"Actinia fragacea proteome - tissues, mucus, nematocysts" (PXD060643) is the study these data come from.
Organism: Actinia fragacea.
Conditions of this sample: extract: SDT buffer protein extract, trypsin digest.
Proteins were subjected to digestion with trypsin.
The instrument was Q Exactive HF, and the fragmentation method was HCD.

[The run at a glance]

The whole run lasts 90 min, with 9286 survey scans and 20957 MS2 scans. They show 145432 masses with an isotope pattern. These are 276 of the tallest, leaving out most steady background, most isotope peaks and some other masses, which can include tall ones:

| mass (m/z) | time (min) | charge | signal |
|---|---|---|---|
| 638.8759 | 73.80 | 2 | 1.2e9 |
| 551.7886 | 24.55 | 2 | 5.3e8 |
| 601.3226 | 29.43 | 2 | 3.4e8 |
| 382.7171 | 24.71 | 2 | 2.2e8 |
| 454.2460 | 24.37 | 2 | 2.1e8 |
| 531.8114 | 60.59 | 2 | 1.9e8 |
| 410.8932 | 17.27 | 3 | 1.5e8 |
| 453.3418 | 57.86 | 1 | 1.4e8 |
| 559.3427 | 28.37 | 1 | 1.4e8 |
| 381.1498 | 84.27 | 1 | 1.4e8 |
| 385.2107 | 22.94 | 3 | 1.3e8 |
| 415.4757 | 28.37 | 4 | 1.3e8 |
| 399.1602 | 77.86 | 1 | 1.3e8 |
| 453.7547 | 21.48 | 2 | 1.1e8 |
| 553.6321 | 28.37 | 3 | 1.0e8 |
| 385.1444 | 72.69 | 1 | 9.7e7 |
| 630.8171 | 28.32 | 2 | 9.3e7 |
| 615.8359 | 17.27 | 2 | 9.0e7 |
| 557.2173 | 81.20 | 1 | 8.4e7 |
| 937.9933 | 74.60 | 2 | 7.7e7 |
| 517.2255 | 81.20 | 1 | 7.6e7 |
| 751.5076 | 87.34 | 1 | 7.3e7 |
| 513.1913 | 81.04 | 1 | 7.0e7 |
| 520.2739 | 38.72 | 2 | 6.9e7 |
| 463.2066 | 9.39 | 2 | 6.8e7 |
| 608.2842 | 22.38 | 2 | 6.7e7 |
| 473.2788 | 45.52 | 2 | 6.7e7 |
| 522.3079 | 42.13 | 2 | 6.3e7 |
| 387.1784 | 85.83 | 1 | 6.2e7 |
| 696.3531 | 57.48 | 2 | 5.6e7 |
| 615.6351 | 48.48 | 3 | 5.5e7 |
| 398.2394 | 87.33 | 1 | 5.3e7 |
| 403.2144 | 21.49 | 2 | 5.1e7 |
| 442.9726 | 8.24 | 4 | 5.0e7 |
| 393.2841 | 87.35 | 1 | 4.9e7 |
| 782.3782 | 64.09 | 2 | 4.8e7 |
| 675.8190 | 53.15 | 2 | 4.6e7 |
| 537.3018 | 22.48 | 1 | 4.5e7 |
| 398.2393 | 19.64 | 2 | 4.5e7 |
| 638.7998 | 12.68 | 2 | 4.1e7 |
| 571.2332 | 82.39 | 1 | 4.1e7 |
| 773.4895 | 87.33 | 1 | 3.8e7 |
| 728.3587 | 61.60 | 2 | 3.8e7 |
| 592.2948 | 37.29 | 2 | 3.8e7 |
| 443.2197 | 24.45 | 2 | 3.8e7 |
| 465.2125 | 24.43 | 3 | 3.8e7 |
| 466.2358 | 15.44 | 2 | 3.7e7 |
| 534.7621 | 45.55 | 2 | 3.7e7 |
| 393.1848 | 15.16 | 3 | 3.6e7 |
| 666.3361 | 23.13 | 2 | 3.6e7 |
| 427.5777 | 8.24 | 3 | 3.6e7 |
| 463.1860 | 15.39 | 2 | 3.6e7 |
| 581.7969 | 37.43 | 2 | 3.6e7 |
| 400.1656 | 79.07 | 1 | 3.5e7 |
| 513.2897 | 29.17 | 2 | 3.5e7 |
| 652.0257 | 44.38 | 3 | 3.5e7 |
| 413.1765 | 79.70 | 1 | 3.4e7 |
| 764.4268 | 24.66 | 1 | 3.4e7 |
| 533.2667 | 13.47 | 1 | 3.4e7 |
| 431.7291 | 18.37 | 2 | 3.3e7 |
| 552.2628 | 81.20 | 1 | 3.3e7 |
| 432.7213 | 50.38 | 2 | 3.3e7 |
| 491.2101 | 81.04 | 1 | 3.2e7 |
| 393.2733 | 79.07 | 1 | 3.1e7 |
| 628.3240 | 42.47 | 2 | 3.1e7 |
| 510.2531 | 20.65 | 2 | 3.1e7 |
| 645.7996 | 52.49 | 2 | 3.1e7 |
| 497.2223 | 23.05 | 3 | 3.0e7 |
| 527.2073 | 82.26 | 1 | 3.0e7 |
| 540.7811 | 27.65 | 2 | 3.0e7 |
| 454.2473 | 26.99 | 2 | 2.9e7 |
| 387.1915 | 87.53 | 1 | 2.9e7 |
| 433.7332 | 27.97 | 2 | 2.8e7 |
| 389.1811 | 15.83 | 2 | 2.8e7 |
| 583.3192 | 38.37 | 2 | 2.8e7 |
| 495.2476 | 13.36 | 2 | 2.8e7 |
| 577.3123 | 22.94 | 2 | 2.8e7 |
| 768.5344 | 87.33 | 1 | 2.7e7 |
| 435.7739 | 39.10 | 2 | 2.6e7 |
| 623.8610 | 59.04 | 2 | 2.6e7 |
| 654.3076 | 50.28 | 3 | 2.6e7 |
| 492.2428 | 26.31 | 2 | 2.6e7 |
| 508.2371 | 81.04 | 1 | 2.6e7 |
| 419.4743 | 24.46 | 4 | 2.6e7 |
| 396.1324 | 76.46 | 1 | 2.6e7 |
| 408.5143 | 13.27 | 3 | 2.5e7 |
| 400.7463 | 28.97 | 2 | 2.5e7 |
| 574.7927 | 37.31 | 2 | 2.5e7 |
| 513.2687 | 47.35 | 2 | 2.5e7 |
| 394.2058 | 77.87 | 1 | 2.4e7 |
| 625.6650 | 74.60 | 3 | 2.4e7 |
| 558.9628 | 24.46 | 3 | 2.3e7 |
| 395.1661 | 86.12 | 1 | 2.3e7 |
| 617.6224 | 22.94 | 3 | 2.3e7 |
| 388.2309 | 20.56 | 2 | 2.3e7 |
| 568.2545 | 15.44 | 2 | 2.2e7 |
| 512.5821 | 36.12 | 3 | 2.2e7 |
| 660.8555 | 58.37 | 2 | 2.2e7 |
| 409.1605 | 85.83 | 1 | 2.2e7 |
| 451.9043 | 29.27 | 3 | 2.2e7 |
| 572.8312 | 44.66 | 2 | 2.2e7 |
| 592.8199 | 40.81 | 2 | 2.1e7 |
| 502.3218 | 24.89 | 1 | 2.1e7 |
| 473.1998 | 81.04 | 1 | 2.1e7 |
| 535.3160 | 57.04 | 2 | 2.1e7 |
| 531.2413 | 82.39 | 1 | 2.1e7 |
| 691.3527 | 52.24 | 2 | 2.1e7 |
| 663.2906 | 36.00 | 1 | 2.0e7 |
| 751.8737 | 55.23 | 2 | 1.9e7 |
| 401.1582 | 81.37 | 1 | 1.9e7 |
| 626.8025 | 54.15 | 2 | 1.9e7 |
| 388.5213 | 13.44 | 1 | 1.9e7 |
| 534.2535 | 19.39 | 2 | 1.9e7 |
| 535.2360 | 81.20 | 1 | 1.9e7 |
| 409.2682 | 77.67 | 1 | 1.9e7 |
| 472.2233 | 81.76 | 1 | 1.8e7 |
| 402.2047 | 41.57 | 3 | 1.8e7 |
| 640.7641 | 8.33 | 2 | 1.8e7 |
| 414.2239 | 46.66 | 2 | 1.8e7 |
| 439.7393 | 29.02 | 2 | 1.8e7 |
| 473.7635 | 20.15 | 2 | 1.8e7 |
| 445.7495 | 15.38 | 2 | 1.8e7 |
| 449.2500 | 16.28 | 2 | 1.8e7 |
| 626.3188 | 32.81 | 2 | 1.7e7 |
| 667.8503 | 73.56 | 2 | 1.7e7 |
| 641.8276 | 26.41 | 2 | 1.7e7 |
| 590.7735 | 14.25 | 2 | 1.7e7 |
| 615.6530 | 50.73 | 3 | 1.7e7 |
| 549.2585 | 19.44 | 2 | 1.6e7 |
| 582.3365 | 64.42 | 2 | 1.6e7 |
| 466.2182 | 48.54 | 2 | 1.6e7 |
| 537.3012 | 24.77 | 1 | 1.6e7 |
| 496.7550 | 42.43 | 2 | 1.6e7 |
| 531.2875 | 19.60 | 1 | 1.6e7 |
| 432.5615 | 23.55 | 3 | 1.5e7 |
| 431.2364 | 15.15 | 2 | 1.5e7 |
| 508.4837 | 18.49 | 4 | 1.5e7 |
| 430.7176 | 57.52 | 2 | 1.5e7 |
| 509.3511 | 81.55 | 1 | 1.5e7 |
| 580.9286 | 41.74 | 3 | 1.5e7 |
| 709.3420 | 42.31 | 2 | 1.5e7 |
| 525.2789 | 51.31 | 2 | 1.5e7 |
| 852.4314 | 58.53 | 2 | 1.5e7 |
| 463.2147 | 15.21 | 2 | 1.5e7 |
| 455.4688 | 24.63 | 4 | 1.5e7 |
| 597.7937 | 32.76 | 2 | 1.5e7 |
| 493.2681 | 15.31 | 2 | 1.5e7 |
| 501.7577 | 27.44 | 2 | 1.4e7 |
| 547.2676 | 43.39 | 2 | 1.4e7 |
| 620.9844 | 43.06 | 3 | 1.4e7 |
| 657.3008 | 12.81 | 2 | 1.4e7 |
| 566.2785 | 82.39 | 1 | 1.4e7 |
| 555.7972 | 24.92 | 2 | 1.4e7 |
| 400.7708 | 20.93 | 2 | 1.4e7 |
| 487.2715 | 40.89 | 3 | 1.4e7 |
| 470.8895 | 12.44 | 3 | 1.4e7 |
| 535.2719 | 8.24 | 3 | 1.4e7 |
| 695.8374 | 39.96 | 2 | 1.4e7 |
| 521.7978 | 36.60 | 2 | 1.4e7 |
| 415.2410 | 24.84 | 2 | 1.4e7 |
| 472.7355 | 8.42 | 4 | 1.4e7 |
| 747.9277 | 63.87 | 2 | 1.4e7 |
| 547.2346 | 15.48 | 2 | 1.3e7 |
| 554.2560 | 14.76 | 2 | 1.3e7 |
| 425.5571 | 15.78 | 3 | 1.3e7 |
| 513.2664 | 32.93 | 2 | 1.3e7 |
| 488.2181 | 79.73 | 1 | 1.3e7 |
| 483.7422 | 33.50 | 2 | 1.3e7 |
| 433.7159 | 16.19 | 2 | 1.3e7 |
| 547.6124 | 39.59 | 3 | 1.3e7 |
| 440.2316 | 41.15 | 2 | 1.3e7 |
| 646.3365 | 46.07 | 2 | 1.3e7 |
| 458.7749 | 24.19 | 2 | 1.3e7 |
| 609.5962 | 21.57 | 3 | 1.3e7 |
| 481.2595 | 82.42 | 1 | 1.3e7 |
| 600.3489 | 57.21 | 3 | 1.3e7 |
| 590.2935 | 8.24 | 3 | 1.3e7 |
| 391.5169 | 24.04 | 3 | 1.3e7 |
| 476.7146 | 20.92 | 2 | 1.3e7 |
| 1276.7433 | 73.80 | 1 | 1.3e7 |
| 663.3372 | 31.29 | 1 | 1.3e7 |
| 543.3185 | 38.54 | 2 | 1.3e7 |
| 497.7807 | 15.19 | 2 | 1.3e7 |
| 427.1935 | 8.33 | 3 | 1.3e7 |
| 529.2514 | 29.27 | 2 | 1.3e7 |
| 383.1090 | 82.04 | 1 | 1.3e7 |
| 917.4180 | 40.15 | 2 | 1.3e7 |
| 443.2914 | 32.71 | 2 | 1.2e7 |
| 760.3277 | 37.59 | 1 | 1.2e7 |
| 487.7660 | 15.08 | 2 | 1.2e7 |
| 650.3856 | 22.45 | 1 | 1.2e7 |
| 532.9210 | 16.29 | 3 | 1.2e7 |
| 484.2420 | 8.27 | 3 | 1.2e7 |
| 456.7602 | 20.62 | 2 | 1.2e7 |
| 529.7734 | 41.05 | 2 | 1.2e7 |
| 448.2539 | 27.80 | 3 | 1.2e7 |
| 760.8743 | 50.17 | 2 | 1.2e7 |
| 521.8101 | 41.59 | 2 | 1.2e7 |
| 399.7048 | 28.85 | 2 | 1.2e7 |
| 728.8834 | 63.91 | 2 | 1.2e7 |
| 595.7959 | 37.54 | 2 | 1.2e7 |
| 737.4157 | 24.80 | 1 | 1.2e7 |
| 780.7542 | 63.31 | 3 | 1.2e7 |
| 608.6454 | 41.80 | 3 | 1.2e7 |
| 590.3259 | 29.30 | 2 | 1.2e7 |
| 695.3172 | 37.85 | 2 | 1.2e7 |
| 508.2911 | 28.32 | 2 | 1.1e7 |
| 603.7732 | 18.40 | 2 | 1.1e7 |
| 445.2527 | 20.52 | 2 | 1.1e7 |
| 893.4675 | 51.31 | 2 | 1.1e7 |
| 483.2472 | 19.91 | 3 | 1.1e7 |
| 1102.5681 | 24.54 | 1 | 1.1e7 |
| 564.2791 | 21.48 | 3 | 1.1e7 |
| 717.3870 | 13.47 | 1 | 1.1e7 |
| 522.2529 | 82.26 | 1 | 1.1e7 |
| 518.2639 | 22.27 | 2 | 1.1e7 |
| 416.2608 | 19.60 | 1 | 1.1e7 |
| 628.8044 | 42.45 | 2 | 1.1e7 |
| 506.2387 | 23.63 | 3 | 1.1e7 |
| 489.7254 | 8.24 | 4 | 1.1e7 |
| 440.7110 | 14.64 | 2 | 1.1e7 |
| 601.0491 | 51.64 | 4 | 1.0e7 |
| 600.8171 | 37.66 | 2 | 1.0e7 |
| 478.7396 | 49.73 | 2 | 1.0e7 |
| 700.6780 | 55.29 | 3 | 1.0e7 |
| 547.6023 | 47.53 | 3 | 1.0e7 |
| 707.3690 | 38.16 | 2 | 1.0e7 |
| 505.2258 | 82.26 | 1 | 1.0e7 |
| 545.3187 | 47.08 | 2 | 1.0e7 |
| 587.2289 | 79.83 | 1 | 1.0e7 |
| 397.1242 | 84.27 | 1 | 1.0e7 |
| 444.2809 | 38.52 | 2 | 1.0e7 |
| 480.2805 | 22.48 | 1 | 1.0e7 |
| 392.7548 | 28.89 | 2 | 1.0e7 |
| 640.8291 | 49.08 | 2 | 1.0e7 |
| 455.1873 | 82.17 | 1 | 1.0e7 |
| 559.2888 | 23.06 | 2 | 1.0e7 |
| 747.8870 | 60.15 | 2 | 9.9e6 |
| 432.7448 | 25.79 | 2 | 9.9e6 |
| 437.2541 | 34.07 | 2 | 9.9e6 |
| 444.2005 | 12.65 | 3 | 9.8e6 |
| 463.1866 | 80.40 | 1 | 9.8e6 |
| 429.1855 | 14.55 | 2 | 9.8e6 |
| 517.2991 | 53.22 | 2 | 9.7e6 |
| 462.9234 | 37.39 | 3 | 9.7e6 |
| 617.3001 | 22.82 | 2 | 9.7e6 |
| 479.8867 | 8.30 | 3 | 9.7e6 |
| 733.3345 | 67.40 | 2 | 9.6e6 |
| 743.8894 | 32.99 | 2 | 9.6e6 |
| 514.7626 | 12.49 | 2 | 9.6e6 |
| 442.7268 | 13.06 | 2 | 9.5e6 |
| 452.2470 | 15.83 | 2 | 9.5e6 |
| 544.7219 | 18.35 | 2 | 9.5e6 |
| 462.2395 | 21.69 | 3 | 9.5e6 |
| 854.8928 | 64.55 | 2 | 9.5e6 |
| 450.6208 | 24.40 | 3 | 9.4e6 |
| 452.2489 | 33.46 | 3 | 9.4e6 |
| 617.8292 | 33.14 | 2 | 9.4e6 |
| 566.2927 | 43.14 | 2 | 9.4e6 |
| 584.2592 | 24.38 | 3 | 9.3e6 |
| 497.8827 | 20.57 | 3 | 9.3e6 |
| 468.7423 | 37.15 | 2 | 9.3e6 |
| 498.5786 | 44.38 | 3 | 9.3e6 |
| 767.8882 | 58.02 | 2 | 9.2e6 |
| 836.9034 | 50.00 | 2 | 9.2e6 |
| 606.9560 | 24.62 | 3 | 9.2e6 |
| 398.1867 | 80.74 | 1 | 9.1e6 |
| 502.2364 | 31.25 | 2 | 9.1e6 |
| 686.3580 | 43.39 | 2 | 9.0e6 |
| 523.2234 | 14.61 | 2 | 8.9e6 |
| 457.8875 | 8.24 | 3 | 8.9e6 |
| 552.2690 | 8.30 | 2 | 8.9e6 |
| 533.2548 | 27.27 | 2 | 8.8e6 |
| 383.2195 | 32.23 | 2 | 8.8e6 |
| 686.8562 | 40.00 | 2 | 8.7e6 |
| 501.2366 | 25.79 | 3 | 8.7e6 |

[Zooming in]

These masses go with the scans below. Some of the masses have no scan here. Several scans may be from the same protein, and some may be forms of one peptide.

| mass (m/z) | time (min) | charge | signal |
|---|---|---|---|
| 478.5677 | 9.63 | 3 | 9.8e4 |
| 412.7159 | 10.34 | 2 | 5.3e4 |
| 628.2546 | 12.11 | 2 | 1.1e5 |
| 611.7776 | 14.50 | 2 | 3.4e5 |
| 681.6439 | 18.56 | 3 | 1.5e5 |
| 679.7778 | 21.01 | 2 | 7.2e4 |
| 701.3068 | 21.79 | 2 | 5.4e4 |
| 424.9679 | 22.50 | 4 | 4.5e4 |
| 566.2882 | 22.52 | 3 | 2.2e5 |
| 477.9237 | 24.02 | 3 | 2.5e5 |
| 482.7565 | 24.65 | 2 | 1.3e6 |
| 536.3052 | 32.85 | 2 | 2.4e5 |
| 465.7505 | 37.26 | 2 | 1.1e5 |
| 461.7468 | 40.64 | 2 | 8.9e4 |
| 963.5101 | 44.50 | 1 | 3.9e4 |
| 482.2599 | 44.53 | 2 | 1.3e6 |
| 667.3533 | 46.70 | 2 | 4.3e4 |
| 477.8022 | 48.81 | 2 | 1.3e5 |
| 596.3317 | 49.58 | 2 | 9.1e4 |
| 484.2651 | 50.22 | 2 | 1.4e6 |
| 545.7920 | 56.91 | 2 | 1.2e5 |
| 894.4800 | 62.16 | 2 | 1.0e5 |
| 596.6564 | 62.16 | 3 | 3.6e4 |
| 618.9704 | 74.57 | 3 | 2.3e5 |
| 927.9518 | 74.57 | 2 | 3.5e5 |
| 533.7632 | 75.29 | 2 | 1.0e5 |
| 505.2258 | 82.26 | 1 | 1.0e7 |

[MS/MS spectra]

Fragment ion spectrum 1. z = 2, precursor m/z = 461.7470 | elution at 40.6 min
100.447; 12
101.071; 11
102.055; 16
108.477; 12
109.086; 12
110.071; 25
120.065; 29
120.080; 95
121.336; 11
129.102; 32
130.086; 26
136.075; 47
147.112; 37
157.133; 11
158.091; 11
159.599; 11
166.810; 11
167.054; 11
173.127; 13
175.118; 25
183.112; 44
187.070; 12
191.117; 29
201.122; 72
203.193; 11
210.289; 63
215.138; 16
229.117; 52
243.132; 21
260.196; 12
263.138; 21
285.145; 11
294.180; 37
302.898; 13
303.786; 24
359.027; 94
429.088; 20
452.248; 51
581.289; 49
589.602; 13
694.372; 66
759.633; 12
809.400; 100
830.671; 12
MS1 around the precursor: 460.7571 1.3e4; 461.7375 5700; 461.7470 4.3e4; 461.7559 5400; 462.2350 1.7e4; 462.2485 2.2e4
Ion assignments: -
Proposed peptides: no confident match

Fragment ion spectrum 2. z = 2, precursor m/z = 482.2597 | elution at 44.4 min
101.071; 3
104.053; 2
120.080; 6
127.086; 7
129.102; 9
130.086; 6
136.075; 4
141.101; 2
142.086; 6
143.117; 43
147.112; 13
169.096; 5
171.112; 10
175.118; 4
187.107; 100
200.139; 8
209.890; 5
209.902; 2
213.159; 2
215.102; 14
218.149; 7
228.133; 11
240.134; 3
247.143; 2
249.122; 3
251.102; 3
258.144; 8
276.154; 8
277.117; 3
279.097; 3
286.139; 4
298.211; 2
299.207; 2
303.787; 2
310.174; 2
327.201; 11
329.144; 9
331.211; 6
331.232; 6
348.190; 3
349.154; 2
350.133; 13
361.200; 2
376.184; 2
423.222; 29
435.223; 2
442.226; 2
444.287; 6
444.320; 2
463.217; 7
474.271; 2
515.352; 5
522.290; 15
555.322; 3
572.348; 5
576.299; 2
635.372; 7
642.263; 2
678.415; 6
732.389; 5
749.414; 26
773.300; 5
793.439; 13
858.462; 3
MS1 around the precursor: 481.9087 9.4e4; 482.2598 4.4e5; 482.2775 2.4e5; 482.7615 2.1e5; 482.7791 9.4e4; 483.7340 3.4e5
Ion assignments:
a2: 187.107
y3: 423.222
y6: 749.414
y4: 522.290
b2: 215.102
y1: 147.112
NL internal: 228.133
VNL internal: 327.201
y1-H2O: 129.102
b3: 329.144
y2-H2O: 258.144
NL-CO internal: 200.139
y2: 276.154
y5: 635.372
F immonium: 120.080
y1-NH3: 130.086
y6-NH3: 732.389
FE-CO internal: 249.122
FE internal: 277.117
VF internal: 247.143
VFE internal: 376.184
b4: 442.226
NLVF internal: 474.271
LV internal: 213.159
Proposed peptides:
#1 DVNLVFEK (99%)

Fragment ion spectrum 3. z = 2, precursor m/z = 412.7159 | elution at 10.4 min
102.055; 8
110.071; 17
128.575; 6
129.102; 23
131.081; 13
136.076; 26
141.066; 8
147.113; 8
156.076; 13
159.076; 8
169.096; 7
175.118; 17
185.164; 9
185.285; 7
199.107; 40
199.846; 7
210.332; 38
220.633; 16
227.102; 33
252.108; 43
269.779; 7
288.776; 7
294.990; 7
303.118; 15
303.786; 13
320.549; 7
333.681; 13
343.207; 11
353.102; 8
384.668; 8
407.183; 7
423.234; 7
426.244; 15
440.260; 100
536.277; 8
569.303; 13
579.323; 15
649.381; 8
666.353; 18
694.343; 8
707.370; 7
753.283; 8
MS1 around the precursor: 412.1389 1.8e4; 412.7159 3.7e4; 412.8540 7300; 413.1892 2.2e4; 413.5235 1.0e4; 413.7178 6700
Ion assignments:
y4: 440.260
y6: 666.353
y1: 175.118
y4 2+: 220.633
y6 2+: 333.681
y5: 569.303
a2: 131.081
y3: 343.207
b2: 159.076
b2-H2O: 141.066
E immonium: 102.055
y4-NH3: 423.234
Proposed peptides:
#1 SAPEPPAR (99%)

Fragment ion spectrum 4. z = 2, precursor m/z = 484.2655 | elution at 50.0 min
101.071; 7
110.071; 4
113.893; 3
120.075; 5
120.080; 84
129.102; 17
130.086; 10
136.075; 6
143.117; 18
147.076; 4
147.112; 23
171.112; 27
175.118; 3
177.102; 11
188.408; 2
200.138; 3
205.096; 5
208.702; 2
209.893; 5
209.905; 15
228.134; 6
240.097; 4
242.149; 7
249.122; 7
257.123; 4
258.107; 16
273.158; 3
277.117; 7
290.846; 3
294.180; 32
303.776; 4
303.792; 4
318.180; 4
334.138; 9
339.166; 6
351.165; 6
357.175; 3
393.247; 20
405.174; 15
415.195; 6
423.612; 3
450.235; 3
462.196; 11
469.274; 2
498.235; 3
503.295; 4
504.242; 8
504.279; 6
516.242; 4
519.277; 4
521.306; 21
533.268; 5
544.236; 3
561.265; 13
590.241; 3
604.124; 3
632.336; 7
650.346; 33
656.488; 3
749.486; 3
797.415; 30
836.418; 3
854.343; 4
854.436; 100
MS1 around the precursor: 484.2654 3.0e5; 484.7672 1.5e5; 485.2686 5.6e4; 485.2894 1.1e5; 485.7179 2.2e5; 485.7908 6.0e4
Ion assignments:
y7: 854.436
F immonium: 120.080
y5: 650.346
y2: 294.180
y6: 797.415
b2: 171.112
y1: 147.112
y4: 521.306
y3: 393.247
a2: 143.117
y1-H2O: 129.102
EQ internal: 258.107
FEQ internal: 405.174
GF-CO internal: 177.102
GFEQ internal: 462.196
y1-NH3: 130.086
GFE internal: 334.138
FEQV internal: 504.242
FE-CO internal: 249.122
Q immonium: 101.071
y5-H2O: 632.336
FE internal: 277.117
QV internal: 228.134
y4-NH3: 504.279
EQV-H2O internal: 339.166
GF internal: 205.096
y4-H2O: 503.295
b3: 318.180
EQ-H2O internal: 240.097
EQV internal: 357.175
QV-CO internal: 200.138
y7-H2O: 836.418
Proposed peptides:
#1 LGFEQVFK (99%)

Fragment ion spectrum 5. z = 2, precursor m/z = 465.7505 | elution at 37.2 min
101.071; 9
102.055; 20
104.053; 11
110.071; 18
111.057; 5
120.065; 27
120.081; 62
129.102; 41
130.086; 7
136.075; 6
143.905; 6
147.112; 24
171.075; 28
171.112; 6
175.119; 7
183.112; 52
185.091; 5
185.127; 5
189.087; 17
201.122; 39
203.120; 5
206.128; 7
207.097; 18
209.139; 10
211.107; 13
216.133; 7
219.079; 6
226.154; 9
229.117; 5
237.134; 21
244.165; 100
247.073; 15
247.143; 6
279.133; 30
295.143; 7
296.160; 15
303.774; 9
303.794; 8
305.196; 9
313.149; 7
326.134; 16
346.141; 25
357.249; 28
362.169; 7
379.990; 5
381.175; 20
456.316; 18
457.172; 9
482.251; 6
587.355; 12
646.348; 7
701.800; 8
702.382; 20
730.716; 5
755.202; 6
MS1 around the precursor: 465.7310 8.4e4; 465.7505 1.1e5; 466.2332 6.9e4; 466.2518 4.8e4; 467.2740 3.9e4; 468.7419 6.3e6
Ion assignments:
y2: 244.165
y1-H2O: 129.102
a2: 201.122
y3: 357.249
VDM internal: 346.141
y1: 147.112
a1: 102.055
y6: 702.382
y4: 456.316
b3-H2O: 326.134
b2-H2O: 211.107
y5: 587.355
M immonium: 104.053
y2-H2O: 226.154
b4-H2O: 457.172
y1-NH3: 130.086
b2: 229.117
Proposed peptides:
#1 EVDMVLPK (99%)

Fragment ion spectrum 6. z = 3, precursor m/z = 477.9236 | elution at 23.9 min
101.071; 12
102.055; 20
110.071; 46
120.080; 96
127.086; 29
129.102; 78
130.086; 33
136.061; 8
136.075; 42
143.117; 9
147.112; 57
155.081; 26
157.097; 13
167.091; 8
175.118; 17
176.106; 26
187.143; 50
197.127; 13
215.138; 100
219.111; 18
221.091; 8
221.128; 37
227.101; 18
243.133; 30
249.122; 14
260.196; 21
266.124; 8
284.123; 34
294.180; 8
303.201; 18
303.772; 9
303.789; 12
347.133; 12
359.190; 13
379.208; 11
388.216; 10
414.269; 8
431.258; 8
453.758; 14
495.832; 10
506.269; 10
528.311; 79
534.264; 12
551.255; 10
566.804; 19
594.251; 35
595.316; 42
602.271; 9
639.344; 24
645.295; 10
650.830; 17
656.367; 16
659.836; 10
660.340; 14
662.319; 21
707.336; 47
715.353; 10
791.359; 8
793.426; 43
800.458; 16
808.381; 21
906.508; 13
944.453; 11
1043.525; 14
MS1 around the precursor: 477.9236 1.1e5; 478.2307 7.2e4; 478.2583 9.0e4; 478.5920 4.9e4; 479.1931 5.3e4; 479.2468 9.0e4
Ion assignments:
a2: 215.138
y5: 528.311
y1-H2O: 129.102
y1: 147.112
H immonium: 110.071
y7: 793.426
y11 2+: 595.316
EGP internal: 284.123
y1-NH3: 130.086
b2: 243.133
y6-NH3: 639.344
E immonium: 102.055
y10 2+: 566.804
y3: 303.201
y12-H2O 2+: 650.830
y6: 656.367
y8 2+: 453.758
y12 2+ iso1: 660.340
y8: 906.508
Q immonium: 101.071
LHQ internal: 379.208
y12 2+: 659.836
y4: 431.258
Proposed peptides:
#1 LEGPELHQPQGVK (99%)

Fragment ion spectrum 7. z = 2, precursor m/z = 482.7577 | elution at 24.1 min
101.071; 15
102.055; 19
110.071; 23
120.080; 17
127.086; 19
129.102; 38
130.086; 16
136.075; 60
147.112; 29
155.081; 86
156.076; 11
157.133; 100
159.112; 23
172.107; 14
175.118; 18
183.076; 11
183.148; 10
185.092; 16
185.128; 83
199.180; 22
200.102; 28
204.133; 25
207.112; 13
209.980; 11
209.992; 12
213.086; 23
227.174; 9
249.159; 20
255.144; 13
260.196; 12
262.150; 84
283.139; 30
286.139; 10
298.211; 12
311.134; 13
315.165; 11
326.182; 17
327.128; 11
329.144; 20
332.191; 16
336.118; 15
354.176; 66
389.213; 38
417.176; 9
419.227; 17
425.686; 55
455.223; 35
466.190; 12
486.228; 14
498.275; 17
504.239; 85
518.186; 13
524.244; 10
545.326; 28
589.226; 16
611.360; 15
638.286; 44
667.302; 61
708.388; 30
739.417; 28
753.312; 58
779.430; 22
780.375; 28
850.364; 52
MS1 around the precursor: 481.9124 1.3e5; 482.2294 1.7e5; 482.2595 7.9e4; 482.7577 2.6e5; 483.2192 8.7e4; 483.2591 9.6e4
Ion assignments: -
Proposed peptides: no confident match

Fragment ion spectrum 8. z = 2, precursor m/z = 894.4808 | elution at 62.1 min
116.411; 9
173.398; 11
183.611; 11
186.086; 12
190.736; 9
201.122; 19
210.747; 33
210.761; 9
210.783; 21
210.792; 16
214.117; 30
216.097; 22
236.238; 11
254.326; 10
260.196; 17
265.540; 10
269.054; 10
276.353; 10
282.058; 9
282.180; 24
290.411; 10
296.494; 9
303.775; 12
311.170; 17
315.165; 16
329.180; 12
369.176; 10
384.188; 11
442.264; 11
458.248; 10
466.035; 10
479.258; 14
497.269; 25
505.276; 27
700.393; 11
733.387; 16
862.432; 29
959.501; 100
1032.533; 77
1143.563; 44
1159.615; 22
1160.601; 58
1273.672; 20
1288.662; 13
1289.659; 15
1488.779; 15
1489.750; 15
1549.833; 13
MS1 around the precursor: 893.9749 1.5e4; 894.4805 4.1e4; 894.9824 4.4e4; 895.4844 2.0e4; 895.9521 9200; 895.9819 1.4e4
Ion assignments:
y9: 1032.533
y10: 1160.601
y10-NH3: 1143.563
VN internal: 214.117
y7: 862.432
y4: 505.276
b5-H2O: 497.269
b3-H2O: 282.180
NT internal: 216.097
y11: 1273.672
b2: 201.122
y2: 260.196
NTI-H2O internal: 311.170
VNT internal: 315.165
y6: 733.387
y13: 1488.779
y8-H2O 2+: 479.258
NTI internal: 329.180
QG internal: 186.086
Proposed peptides:
#1 LSVNTIQGIEEVNMIK (99%)

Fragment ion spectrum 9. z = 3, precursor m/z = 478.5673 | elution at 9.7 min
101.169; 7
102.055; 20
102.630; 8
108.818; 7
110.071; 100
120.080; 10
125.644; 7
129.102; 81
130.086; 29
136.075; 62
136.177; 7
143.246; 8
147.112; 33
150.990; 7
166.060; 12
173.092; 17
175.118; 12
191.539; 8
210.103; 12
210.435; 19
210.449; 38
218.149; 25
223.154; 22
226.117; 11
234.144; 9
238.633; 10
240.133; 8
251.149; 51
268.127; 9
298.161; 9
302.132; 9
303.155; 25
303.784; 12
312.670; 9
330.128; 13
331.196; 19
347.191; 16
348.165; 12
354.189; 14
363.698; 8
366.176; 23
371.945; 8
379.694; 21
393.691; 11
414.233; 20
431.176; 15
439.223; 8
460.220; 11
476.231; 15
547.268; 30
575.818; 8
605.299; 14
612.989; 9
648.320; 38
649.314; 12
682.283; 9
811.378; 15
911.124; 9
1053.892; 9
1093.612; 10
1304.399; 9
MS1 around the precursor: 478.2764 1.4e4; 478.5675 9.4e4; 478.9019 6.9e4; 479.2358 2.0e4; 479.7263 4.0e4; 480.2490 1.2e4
Ion assignments:
H immonium: 110.071
y1-H2O: 129.102
Y immonium: 136.075
b2: 251.149
y6: 648.320
y1: 147.112
y5: 547.268
y1-NH3: 130.086
b5-H2O 2+: 303.155
y2: 218.149
b3: 366.176
a2: 223.154
E immonium: 102.055
TA internal: 173.092
y3: 347.191
y7: 811.378
y4: 476.231
TAEE internal: 431.176
b5-H2O: 605.299
AEE internal: 330.128
b3-H2O: 348.165
b6 2+: 393.691
b4-H2O 2+: 238.633
TAE internal: 302.132
Proposed peptides:
#1 HLDKEYTAEEAK (99%)

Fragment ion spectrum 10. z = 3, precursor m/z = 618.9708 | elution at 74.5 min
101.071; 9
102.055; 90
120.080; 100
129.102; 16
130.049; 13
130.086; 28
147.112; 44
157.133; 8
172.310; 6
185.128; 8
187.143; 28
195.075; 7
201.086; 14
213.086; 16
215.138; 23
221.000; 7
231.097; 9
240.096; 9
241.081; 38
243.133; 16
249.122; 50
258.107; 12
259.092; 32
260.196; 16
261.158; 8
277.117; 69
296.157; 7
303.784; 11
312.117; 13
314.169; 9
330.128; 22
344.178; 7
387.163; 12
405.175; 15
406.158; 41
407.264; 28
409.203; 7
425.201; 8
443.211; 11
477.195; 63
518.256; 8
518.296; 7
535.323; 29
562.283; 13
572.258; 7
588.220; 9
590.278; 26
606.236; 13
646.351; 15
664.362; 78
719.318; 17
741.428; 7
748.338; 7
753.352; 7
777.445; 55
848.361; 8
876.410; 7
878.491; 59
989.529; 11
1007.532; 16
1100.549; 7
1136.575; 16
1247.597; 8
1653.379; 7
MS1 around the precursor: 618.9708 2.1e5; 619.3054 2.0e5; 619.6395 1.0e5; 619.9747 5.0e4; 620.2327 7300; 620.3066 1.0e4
Ion assignments:
F immonium: 120.080
E immonium: 102.055
y5: 664.362
b2: 277.117
b4: 477.195
y7: 878.491
y6: 777.445
a2: 249.122
y1: 147.112
b3: 406.158
EE-H2O internal: 241.081
EE internal: 259.092
y4: 535.323
y1-NH3: 130.086
y3: 407.264
TL-CO internal: 187.143
b5: 590.278
TL internal: 215.138
EEA internal: 330.128
b6: 719.318
IE internal: 243.133
ET-H2O internal: 213.086
y2: 260.196
y9: 1136.575
y1-H2O: 129.102
y8: 1007.532
EQF internal: 405.175
y5-H2O: 646.351
EA internal: 201.086
EEA-H2O internal: 312.117
a5: 562.283
EQF-H2O internal: 387.163
EQ internal: 258.107
EEAI internal: 443.211
y8-H2O: 989.529
Q immonium: 101.071
EAI internal: 314.169
ET internal: 231.097
EQ-H2O internal: 240.096
AI-CO internal: 157.133
y10-H2O: 1247.597
LEQF internal: 518.256
AI internal: 185.128
FL internal: 261.158
b7: 848.361
EAI-H2O internal: 296.157
y4-NH3: 518.296
ETL internal: 344.178
Proposed peptides:
#1 FEEAIEEETLEQFLK (99%)

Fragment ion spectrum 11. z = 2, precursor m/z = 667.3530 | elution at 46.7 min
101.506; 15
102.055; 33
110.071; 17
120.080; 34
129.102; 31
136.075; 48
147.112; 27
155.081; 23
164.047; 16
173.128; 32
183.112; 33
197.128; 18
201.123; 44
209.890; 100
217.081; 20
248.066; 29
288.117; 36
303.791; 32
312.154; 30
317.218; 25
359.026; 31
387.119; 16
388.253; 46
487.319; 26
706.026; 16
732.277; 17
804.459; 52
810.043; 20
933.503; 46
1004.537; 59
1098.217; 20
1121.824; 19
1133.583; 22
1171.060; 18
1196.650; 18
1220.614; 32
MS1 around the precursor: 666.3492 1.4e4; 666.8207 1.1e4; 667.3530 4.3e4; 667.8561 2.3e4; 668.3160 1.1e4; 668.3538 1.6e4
Ion assignments:
y10: 1004.537
y8: 804.459
y9: 933.503
y4: 388.253
b2: 201.123
SEA internal: 288.117
b2-H2O: 183.112
E immonium: 102.055
a2: 173.128
y12: 1220.614
y1-H2O: 129.102
b3-H2O: 312.154
y1: 147.112
y5: 487.319
y3: 317.218
y11: 1133.583
SE internal: 217.081
Proposed peptides:
#1 LSEAESMVVAGIK (99%)

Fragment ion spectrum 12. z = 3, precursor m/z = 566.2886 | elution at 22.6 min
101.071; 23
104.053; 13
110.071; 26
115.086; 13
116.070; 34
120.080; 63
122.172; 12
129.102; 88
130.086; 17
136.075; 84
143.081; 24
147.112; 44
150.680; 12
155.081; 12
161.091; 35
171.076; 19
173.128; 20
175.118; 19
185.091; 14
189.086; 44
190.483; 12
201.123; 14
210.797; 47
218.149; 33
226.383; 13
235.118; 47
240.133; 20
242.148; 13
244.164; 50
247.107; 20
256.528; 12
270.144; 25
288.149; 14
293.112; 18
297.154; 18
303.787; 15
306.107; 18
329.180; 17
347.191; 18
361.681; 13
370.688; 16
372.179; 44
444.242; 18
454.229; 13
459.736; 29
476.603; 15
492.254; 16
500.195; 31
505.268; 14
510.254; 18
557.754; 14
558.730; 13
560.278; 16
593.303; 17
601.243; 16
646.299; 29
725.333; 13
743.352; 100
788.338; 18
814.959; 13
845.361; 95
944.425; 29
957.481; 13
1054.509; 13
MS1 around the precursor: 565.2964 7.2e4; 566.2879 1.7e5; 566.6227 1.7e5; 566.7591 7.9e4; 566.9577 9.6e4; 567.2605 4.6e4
Ion assignments:
y7: 743.352
y1-H2O: 129.102
F immonium: 120.080
y2: 244.164
y1: 147.112
y7 2+: 372.179
PSDEA internal: 500.195
y6: 646.299
H immonium: 110.071
b2-H2O: 240.133
y4: 444.242
b5 2+: 297.154
b5: 593.303
y1-NH3: 130.086
prec-H2O 3+: 560.278
b6 2+: 370.688
b4: 492.254
b5-H2O 2+: 288.149
b6-H2O 2+: 361.681
y9: 957.481
Proposed peptides:
#1 KEPHTFLTPSDEAPK (99%)
Probable co-eluting peptide: STVGYDYEAK, charge 2, m/z 566.76; its peaks: b2 189.086, y2 218.149, y3 347.191, y4 510.254, y6 788.338, y7 845.361, y8 944.425

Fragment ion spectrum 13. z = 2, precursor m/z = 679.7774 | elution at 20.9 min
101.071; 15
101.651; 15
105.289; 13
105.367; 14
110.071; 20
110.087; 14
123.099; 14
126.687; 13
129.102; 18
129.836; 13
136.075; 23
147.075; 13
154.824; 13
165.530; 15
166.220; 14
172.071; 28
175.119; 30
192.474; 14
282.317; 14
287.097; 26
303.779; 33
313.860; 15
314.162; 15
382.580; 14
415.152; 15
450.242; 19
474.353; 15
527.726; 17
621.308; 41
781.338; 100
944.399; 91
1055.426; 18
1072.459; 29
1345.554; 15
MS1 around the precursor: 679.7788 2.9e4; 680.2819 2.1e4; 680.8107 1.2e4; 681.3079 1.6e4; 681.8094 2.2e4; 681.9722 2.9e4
Ion assignments:
y6: 781.338
y7: 944.399
y5: 621.308
y1: 175.119
y8: 1072.459
b2: 172.071
b3: 287.097
Y immonium: 136.075
y3: 450.242
y8-NH3: 1055.426
Q immonium: 101.071
b4: 415.152
Proposed peptides:
#1 NGDQYC(+57.02)GNFQR (99%)

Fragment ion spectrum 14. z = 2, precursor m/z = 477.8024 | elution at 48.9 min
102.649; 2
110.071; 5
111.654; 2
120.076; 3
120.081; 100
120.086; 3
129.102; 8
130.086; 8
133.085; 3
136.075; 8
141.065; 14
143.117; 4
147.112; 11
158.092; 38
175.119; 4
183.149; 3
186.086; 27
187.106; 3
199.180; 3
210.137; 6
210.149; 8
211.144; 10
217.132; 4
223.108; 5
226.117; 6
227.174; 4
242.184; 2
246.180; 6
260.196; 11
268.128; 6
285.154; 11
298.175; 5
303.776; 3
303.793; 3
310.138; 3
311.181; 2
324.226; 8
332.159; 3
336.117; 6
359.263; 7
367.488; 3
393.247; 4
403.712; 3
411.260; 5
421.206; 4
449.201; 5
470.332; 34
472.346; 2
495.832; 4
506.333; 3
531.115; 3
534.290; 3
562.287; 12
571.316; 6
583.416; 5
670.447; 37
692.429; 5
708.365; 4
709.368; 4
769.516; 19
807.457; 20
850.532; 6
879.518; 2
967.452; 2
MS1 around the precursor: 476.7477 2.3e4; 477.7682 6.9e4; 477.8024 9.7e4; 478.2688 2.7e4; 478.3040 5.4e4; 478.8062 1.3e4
Ion assignments:
a2: 158.092
y6: 670.447
y4: 470.332
b2: 186.086
y7: 769.516
y1: 147.112
b3: 285.154
y2: 260.196
y1-H2O: 129.102
LPL internal: 324.226
y1-NH3: 130.086
b3-NH3: 268.128
y5: 583.416
SLPL internal: 411.260
SLP internal: 298.175
y2-H2O: 242.184
Proposed peptides:
#1 NAVSLPLLK (99%)

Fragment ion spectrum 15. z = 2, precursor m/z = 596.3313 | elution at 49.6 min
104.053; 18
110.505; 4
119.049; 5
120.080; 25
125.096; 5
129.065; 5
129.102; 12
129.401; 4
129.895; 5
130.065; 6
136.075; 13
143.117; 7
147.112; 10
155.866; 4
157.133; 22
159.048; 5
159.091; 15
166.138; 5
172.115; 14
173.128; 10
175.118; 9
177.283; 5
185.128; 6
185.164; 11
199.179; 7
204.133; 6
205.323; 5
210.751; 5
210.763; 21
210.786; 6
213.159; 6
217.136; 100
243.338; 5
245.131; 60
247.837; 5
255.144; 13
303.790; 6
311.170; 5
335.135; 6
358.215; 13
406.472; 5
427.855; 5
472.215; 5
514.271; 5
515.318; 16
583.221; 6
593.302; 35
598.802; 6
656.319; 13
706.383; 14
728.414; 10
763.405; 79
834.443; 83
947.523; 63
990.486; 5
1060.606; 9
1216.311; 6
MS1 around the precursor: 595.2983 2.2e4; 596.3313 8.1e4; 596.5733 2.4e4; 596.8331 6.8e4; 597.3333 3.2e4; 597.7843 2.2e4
Ion assignments:
a2: 217.136
y8: 834.443
y7: 763.405
y9: 947.523
b2: 245.131
y5: 593.302
IA-CO internal: 157.133
M immonium: 104.053
y6: 706.383
b3: 358.215
Y immonium: 136.075
y2-NH3: 255.144
y1: 175.118
y10: 1060.606
IA internal: 185.128
AG internal: 129.065
Proposed peptides:
#1 MIIAGISAYPR (99%)

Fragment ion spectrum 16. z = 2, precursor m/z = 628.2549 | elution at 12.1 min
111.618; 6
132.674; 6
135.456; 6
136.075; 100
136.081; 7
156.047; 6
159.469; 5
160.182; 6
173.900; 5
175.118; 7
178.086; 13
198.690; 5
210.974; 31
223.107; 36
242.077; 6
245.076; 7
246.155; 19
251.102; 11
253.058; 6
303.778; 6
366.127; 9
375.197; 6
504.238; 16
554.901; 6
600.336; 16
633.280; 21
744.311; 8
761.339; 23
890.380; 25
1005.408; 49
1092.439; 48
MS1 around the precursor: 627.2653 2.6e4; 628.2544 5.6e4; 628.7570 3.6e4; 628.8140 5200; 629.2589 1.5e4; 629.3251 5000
Ion assignments:
Y immonium: 136.075
y8: 1005.408
y9: 1092.439
a2: 223.107
y7: 890.380
y6: 761.339
y5: 633.280
y2: 246.155
y4: 504.238
b2: 251.102
b3: 366.127
y6-NH3: 744.311
DE internal: 245.076
y1: 175.118
y3: 375.197
Proposed peptides:
#1 YSDEQEEEAR (99%)

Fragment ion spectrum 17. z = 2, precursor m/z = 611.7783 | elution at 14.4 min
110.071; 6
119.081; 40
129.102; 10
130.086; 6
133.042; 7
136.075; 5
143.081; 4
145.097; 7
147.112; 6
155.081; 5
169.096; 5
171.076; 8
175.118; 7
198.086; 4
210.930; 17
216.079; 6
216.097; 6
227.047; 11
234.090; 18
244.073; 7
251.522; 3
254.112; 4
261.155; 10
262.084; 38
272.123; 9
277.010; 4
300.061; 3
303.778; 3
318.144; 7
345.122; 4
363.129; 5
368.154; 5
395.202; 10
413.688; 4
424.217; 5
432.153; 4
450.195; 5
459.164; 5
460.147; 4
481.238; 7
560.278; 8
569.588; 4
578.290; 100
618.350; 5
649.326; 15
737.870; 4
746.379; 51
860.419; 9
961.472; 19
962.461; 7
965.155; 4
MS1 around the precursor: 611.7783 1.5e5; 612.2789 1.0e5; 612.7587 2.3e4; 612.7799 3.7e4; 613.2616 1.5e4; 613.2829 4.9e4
Ion assignments:
y6: 578.290
y8: 746.379
b2: 262.084
y10: 961.472
a2: 234.090
y7: 649.326
y3: 261.155
y1-H2O: 129.102
y9: 860.419
b2-H2O: 244.073
C(cam) immonium: 133.042
y5: 481.238
PGY internal: 318.144
y1-NH3: 130.086
y1: 147.112
TN internal: 216.097
b4-H2O: 459.164
Y immonium: 136.075
PA internal: 169.096
b3: 363.129
PG internal: 155.081
y4: 424.217
b3-H2O: 345.122
TN-H2O internal: 198.086
b4-NH3: 460.147
Proposed peptides:
#1 TC(+57.02)TNPAPGYGGK (99%)

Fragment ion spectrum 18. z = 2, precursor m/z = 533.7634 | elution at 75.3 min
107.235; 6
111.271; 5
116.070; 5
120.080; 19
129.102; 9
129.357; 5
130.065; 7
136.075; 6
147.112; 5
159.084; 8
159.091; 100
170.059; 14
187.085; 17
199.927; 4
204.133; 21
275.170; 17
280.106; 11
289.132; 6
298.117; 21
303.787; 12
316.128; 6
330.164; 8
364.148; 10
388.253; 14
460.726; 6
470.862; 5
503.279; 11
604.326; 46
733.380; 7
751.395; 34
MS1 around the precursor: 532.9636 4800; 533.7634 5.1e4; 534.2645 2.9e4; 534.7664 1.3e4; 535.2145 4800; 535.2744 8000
Ion assignments:
W immonium: 159.091
y6: 604.326
y7: 751.395
b2-H2O: 298.117
y2: 204.133
F immonium: 120.080
y3: 275.170
y4: 388.253
y5: 503.279
FTD internal: 364.148
y1-H2O: 129.102
TDL internal: 330.164
y7-H2O: 733.380
b2: 316.128
y8-NH3 2+: 460.726
y1: 147.112
Proposed peptides:
#1 (+42.01)-SWFTDLAGK (99%)

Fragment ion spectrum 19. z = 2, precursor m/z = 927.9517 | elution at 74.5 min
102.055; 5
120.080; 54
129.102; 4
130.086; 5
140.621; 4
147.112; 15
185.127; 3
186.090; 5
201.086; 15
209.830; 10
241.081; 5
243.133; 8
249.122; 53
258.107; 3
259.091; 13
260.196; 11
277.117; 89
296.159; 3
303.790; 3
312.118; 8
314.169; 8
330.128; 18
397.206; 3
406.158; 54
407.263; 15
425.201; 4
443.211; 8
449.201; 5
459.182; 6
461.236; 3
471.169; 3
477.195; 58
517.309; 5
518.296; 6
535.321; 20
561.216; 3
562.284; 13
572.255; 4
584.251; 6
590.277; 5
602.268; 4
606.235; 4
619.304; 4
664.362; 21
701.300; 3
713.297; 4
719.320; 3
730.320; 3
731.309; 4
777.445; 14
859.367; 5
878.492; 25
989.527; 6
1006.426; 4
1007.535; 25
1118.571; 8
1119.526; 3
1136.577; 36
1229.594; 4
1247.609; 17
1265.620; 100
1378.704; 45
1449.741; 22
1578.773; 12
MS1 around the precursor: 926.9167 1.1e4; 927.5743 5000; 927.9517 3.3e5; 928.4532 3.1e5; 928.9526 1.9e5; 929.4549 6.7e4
Same neutral mass as scan 10, in a different charge state and at about the same time. The peaks in common include that scan's y2, y3, y4, y5, y6, y7, y8 and y9.
Ion assignments:
y10: 1265.620
b2: 277.117
b4: 477.195
b3: 406.158
F immonium: 120.080
a2: 249.122
y11: 1378.704
y9: 1136.577
y8: 1007.535
y7: 878.492
y12: 1449.741
y5: 664.362
y4: 535.321
EEA internal: 330.128
y10-H2O: 1247.609
EA internal: 201.086
y3: 407.263
y1: 147.112
y6: 777.445
a5: 562.284
EE internal: 259.091
y13: 1578.773
y2: 260.196
IE internal: 243.133
EEAI internal: 443.211
EEA-H2O internal: 312.118
y9-H2O: 1118.571
EAI internal: 314.169
y4-NH3: 518.296
y8-H2O: 989.527
b4-H2O: 459.182
y1-NH3: 130.086
b5: 590.277
a4: 449.201
E immonium: 102.055
y4-H2O: 517.309
EE-H2O internal: 241.081
y1-H2O: 129.102
EAI-H2O internal: 296.159
AI internal: 185.127
EQ internal: 258.107
b6: 719.320
Proposed peptides:
#1 FEEAIEEETLEQFLK (99%)

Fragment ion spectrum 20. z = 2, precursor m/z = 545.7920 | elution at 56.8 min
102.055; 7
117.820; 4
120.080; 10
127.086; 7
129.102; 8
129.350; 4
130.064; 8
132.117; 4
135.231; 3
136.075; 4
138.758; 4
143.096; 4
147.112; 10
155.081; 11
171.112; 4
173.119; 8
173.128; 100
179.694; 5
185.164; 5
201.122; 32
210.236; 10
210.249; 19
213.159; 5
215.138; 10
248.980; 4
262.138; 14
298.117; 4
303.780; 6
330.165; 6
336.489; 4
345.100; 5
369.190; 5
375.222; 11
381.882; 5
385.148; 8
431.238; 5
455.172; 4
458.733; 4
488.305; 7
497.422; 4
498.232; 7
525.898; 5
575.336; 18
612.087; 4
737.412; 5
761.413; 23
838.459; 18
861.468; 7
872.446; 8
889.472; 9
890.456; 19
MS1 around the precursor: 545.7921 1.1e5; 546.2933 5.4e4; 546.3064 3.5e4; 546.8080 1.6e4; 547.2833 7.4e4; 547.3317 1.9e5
Ion assignments:
a2: 173.128
b2: 201.122
y6: 761.413
y7: 890.456
y5: 575.336
y2: 262.138
y3: 375.222
y1: 147.112
y1-H2O: 129.102
y7-H2O: 872.446
b4-H2O: 498.232
y4: 488.305
E immonium: 102.055
b3: 330.165
Proposed peptides:
#1 SLEWSLLDK (99%)

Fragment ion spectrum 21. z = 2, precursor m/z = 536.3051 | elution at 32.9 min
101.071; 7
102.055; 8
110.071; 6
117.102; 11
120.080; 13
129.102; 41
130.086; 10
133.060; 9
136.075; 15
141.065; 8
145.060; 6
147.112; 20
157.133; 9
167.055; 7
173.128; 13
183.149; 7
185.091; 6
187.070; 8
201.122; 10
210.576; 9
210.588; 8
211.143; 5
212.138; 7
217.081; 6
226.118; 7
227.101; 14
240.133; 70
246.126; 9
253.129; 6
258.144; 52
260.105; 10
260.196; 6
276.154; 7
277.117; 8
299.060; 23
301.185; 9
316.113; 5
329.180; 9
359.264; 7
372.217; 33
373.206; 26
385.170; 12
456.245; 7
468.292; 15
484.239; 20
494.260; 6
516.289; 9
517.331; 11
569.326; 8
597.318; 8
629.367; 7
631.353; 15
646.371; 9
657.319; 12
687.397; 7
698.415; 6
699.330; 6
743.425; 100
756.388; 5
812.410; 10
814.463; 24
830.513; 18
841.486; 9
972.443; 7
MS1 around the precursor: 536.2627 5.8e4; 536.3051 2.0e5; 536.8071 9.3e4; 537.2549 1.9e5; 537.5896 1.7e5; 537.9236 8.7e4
Ion assignments:
y7: 743.425
b3-H2O: 240.133
b3: 258.144
y1-H2O: 129.102
y7 2+: 372.217
y8: 814.463
y1: 147.112
PESAV internal: 484.239
PE internal: 227.101
SL-CO internal: 173.128
APES internal: 385.170
y5: 517.331
y1-NH3: 130.086
SL internal: 201.122
b9: 812.410
y6: 646.371
b4: 329.180
a4: 301.185
PESAVL internal: 597.318
E immonium: 102.055
y3: 359.264
ES internal: 217.081
b2: 145.060
y2: 260.196
Proposed peptides:
#1 GSLAPESAVLK (99%)

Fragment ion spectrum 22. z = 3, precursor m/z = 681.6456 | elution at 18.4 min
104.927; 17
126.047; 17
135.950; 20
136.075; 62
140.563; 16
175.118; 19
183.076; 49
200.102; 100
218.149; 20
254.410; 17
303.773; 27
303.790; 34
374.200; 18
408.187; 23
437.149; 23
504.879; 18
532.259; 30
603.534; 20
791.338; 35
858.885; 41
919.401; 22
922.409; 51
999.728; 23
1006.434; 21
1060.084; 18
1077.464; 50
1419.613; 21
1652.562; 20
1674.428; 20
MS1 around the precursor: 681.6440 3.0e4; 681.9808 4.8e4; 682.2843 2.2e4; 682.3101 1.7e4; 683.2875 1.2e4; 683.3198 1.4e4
Ion assignments:
b2: 200.102
Y immonium: 136.075
y18 2+: 922.409
y10: 1077.464
b2-NH3: 183.076
y7: 791.338
y4: 532.259
b5-NH3: 408.187
y8: 919.401
y9: 1006.434
y13: 1419.613
y1: 175.118
Proposed peptides:
#1 AQAGPAQDQVASQSGDHYGR (90%)

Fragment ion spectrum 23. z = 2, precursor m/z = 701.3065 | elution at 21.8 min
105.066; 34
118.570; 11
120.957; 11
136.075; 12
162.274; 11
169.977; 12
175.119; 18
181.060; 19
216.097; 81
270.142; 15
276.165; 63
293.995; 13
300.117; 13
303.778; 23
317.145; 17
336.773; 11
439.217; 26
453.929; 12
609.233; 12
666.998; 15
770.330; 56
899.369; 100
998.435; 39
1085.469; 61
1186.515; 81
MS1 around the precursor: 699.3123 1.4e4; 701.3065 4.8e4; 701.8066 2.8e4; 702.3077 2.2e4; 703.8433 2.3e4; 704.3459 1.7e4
Ion assignments:
y7: 899.369
y10: 1186.515
b2: 216.097
y2: 276.165
y9: 1085.469
y6: 770.330
y8: 998.435
y1: 175.119
b3: 317.145
b3-NH3: 300.117
Y immonium: 136.075
Proposed peptides:
#1 SQTSVESYEDTR (99%)

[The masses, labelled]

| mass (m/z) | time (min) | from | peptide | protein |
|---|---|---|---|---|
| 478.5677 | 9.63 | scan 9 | HLDKEYTAEEAK | Glucosidase 2 subunit beta (A0A6P8HD93) |
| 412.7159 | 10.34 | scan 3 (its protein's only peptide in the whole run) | SAPEPPAR | Actin-binding LIM protein 3-like (A0A6P8IJP9) (rests on one peptide) |
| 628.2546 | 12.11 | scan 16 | YSDEQEEEAR | Myophilin-like (A0A6P8HDH6) |
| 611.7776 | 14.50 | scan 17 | TC(+57.02)TNPAPGYGGK | Coadhesin-like (A0A6P8HJ95) |
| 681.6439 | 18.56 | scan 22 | AQAGPAQDQVASQSGDHYGR | Myophilin-like (A0A6P8HDH6) |
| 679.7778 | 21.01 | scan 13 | NGDQYC(+57.02)GNFQR | SH3 domain-binding glutamic acid-rich-like protein (A0A6P8INB4) |
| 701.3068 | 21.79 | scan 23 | SQTSVESYEDTR | Titin-like (A0A6P8ISM0) |
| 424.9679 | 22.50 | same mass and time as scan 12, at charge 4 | KEPHTFLTPSDEAPK | Rho GDP-dissociation inhibitor 3 (A0A6P8HUR1) |
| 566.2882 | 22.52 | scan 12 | KEPHTFLTPSDEAPK | Rho GDP-dissociation inhibitor 3 (A0A6P8HUR1) |
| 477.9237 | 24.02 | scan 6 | LEGPELHQPQGVK | Multifunctional fusion protein (A0A6P8HW32) |
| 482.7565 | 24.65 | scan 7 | unknown | - |
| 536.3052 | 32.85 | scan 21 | GSLAPESAVLK | dihydroxy-acid dehydratase (A0A6P8IVZ7) |
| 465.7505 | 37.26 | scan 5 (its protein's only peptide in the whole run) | EVDMVLPK | Metalloendopeptidase (A0A6P8JEU5) (rests on one peptide) |
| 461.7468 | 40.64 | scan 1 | unknown | - |
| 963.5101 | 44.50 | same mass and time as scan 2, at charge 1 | DVNLVFEK | Titin-like (A0A6P8ISM0) |
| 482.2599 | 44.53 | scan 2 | DVNLVFEK | Titin-like (A0A6P8ISM0) |
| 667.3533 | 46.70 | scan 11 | LSEAESMVVAGIK | Uncharacterized protein LOC116290248 (A0A6P8HKI2) |
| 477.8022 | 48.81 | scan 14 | NAVSLPLLK | Purple acid phosphatase (A0A6P8J307) |
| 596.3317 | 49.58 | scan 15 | MIIAGISAYPR | Serine hydroxymethyltransferase (A0A6P8HQA2) |
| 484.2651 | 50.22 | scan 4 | LGFEQVFK | Glutamate dehydrogenase (A0A6P8IH17) |
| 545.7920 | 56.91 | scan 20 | SLEWSLLDK | Titin-like (A0A6P8ISM0) |
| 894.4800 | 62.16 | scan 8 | LSVNTIQGIEEVNMIK | Transcription factor BTF3 (A0A6P8ISQ4) |
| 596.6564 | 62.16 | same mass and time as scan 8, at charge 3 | LSVNTIQGIEEVNMIK | Transcription factor BTF3 (A0A6P8ISQ4) |
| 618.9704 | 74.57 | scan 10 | FEEAIEEETLEQFLK | SH3 domain-binding glutamic acid-rich-like protein (A0A6P8INB4) |
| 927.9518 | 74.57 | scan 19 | FEEAIEEETLEQFLK | SH3 domain-binding glutamic acid-rich-like protein (A0A6P8INB4) |
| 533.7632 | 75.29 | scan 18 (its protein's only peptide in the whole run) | (+42.01)-SWFTDLAGK | Golgin subfamily A member 5-like (A0A6P8H9U9) (rests on one peptide) |
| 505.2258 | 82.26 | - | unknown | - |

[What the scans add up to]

- Scans 2, 20 and 23: 3 peptides of Titin-like (LOC116304391, A0A6P8ISM0, Actinia tenebrosa). These scans cover residues 90-101, 1271-1278 and 1297-1305 of its 1627 residues.
- Scans 10, 13 and 19: 2 peptides of SH3 domain-binding glutamic acid-rich-like protein (LOC116303176, A0A6P8INB4, Actinia tenebrosa). These scans cover residues 67-92 of its 94 residues.
- Scans 16 and 22: 2 peptides of Myophilin-like (LOC116290245, A0A6P8HDH6, Actinia tenebrosa). These scans cover residues 22-31 and 168-187 of its 196 residues.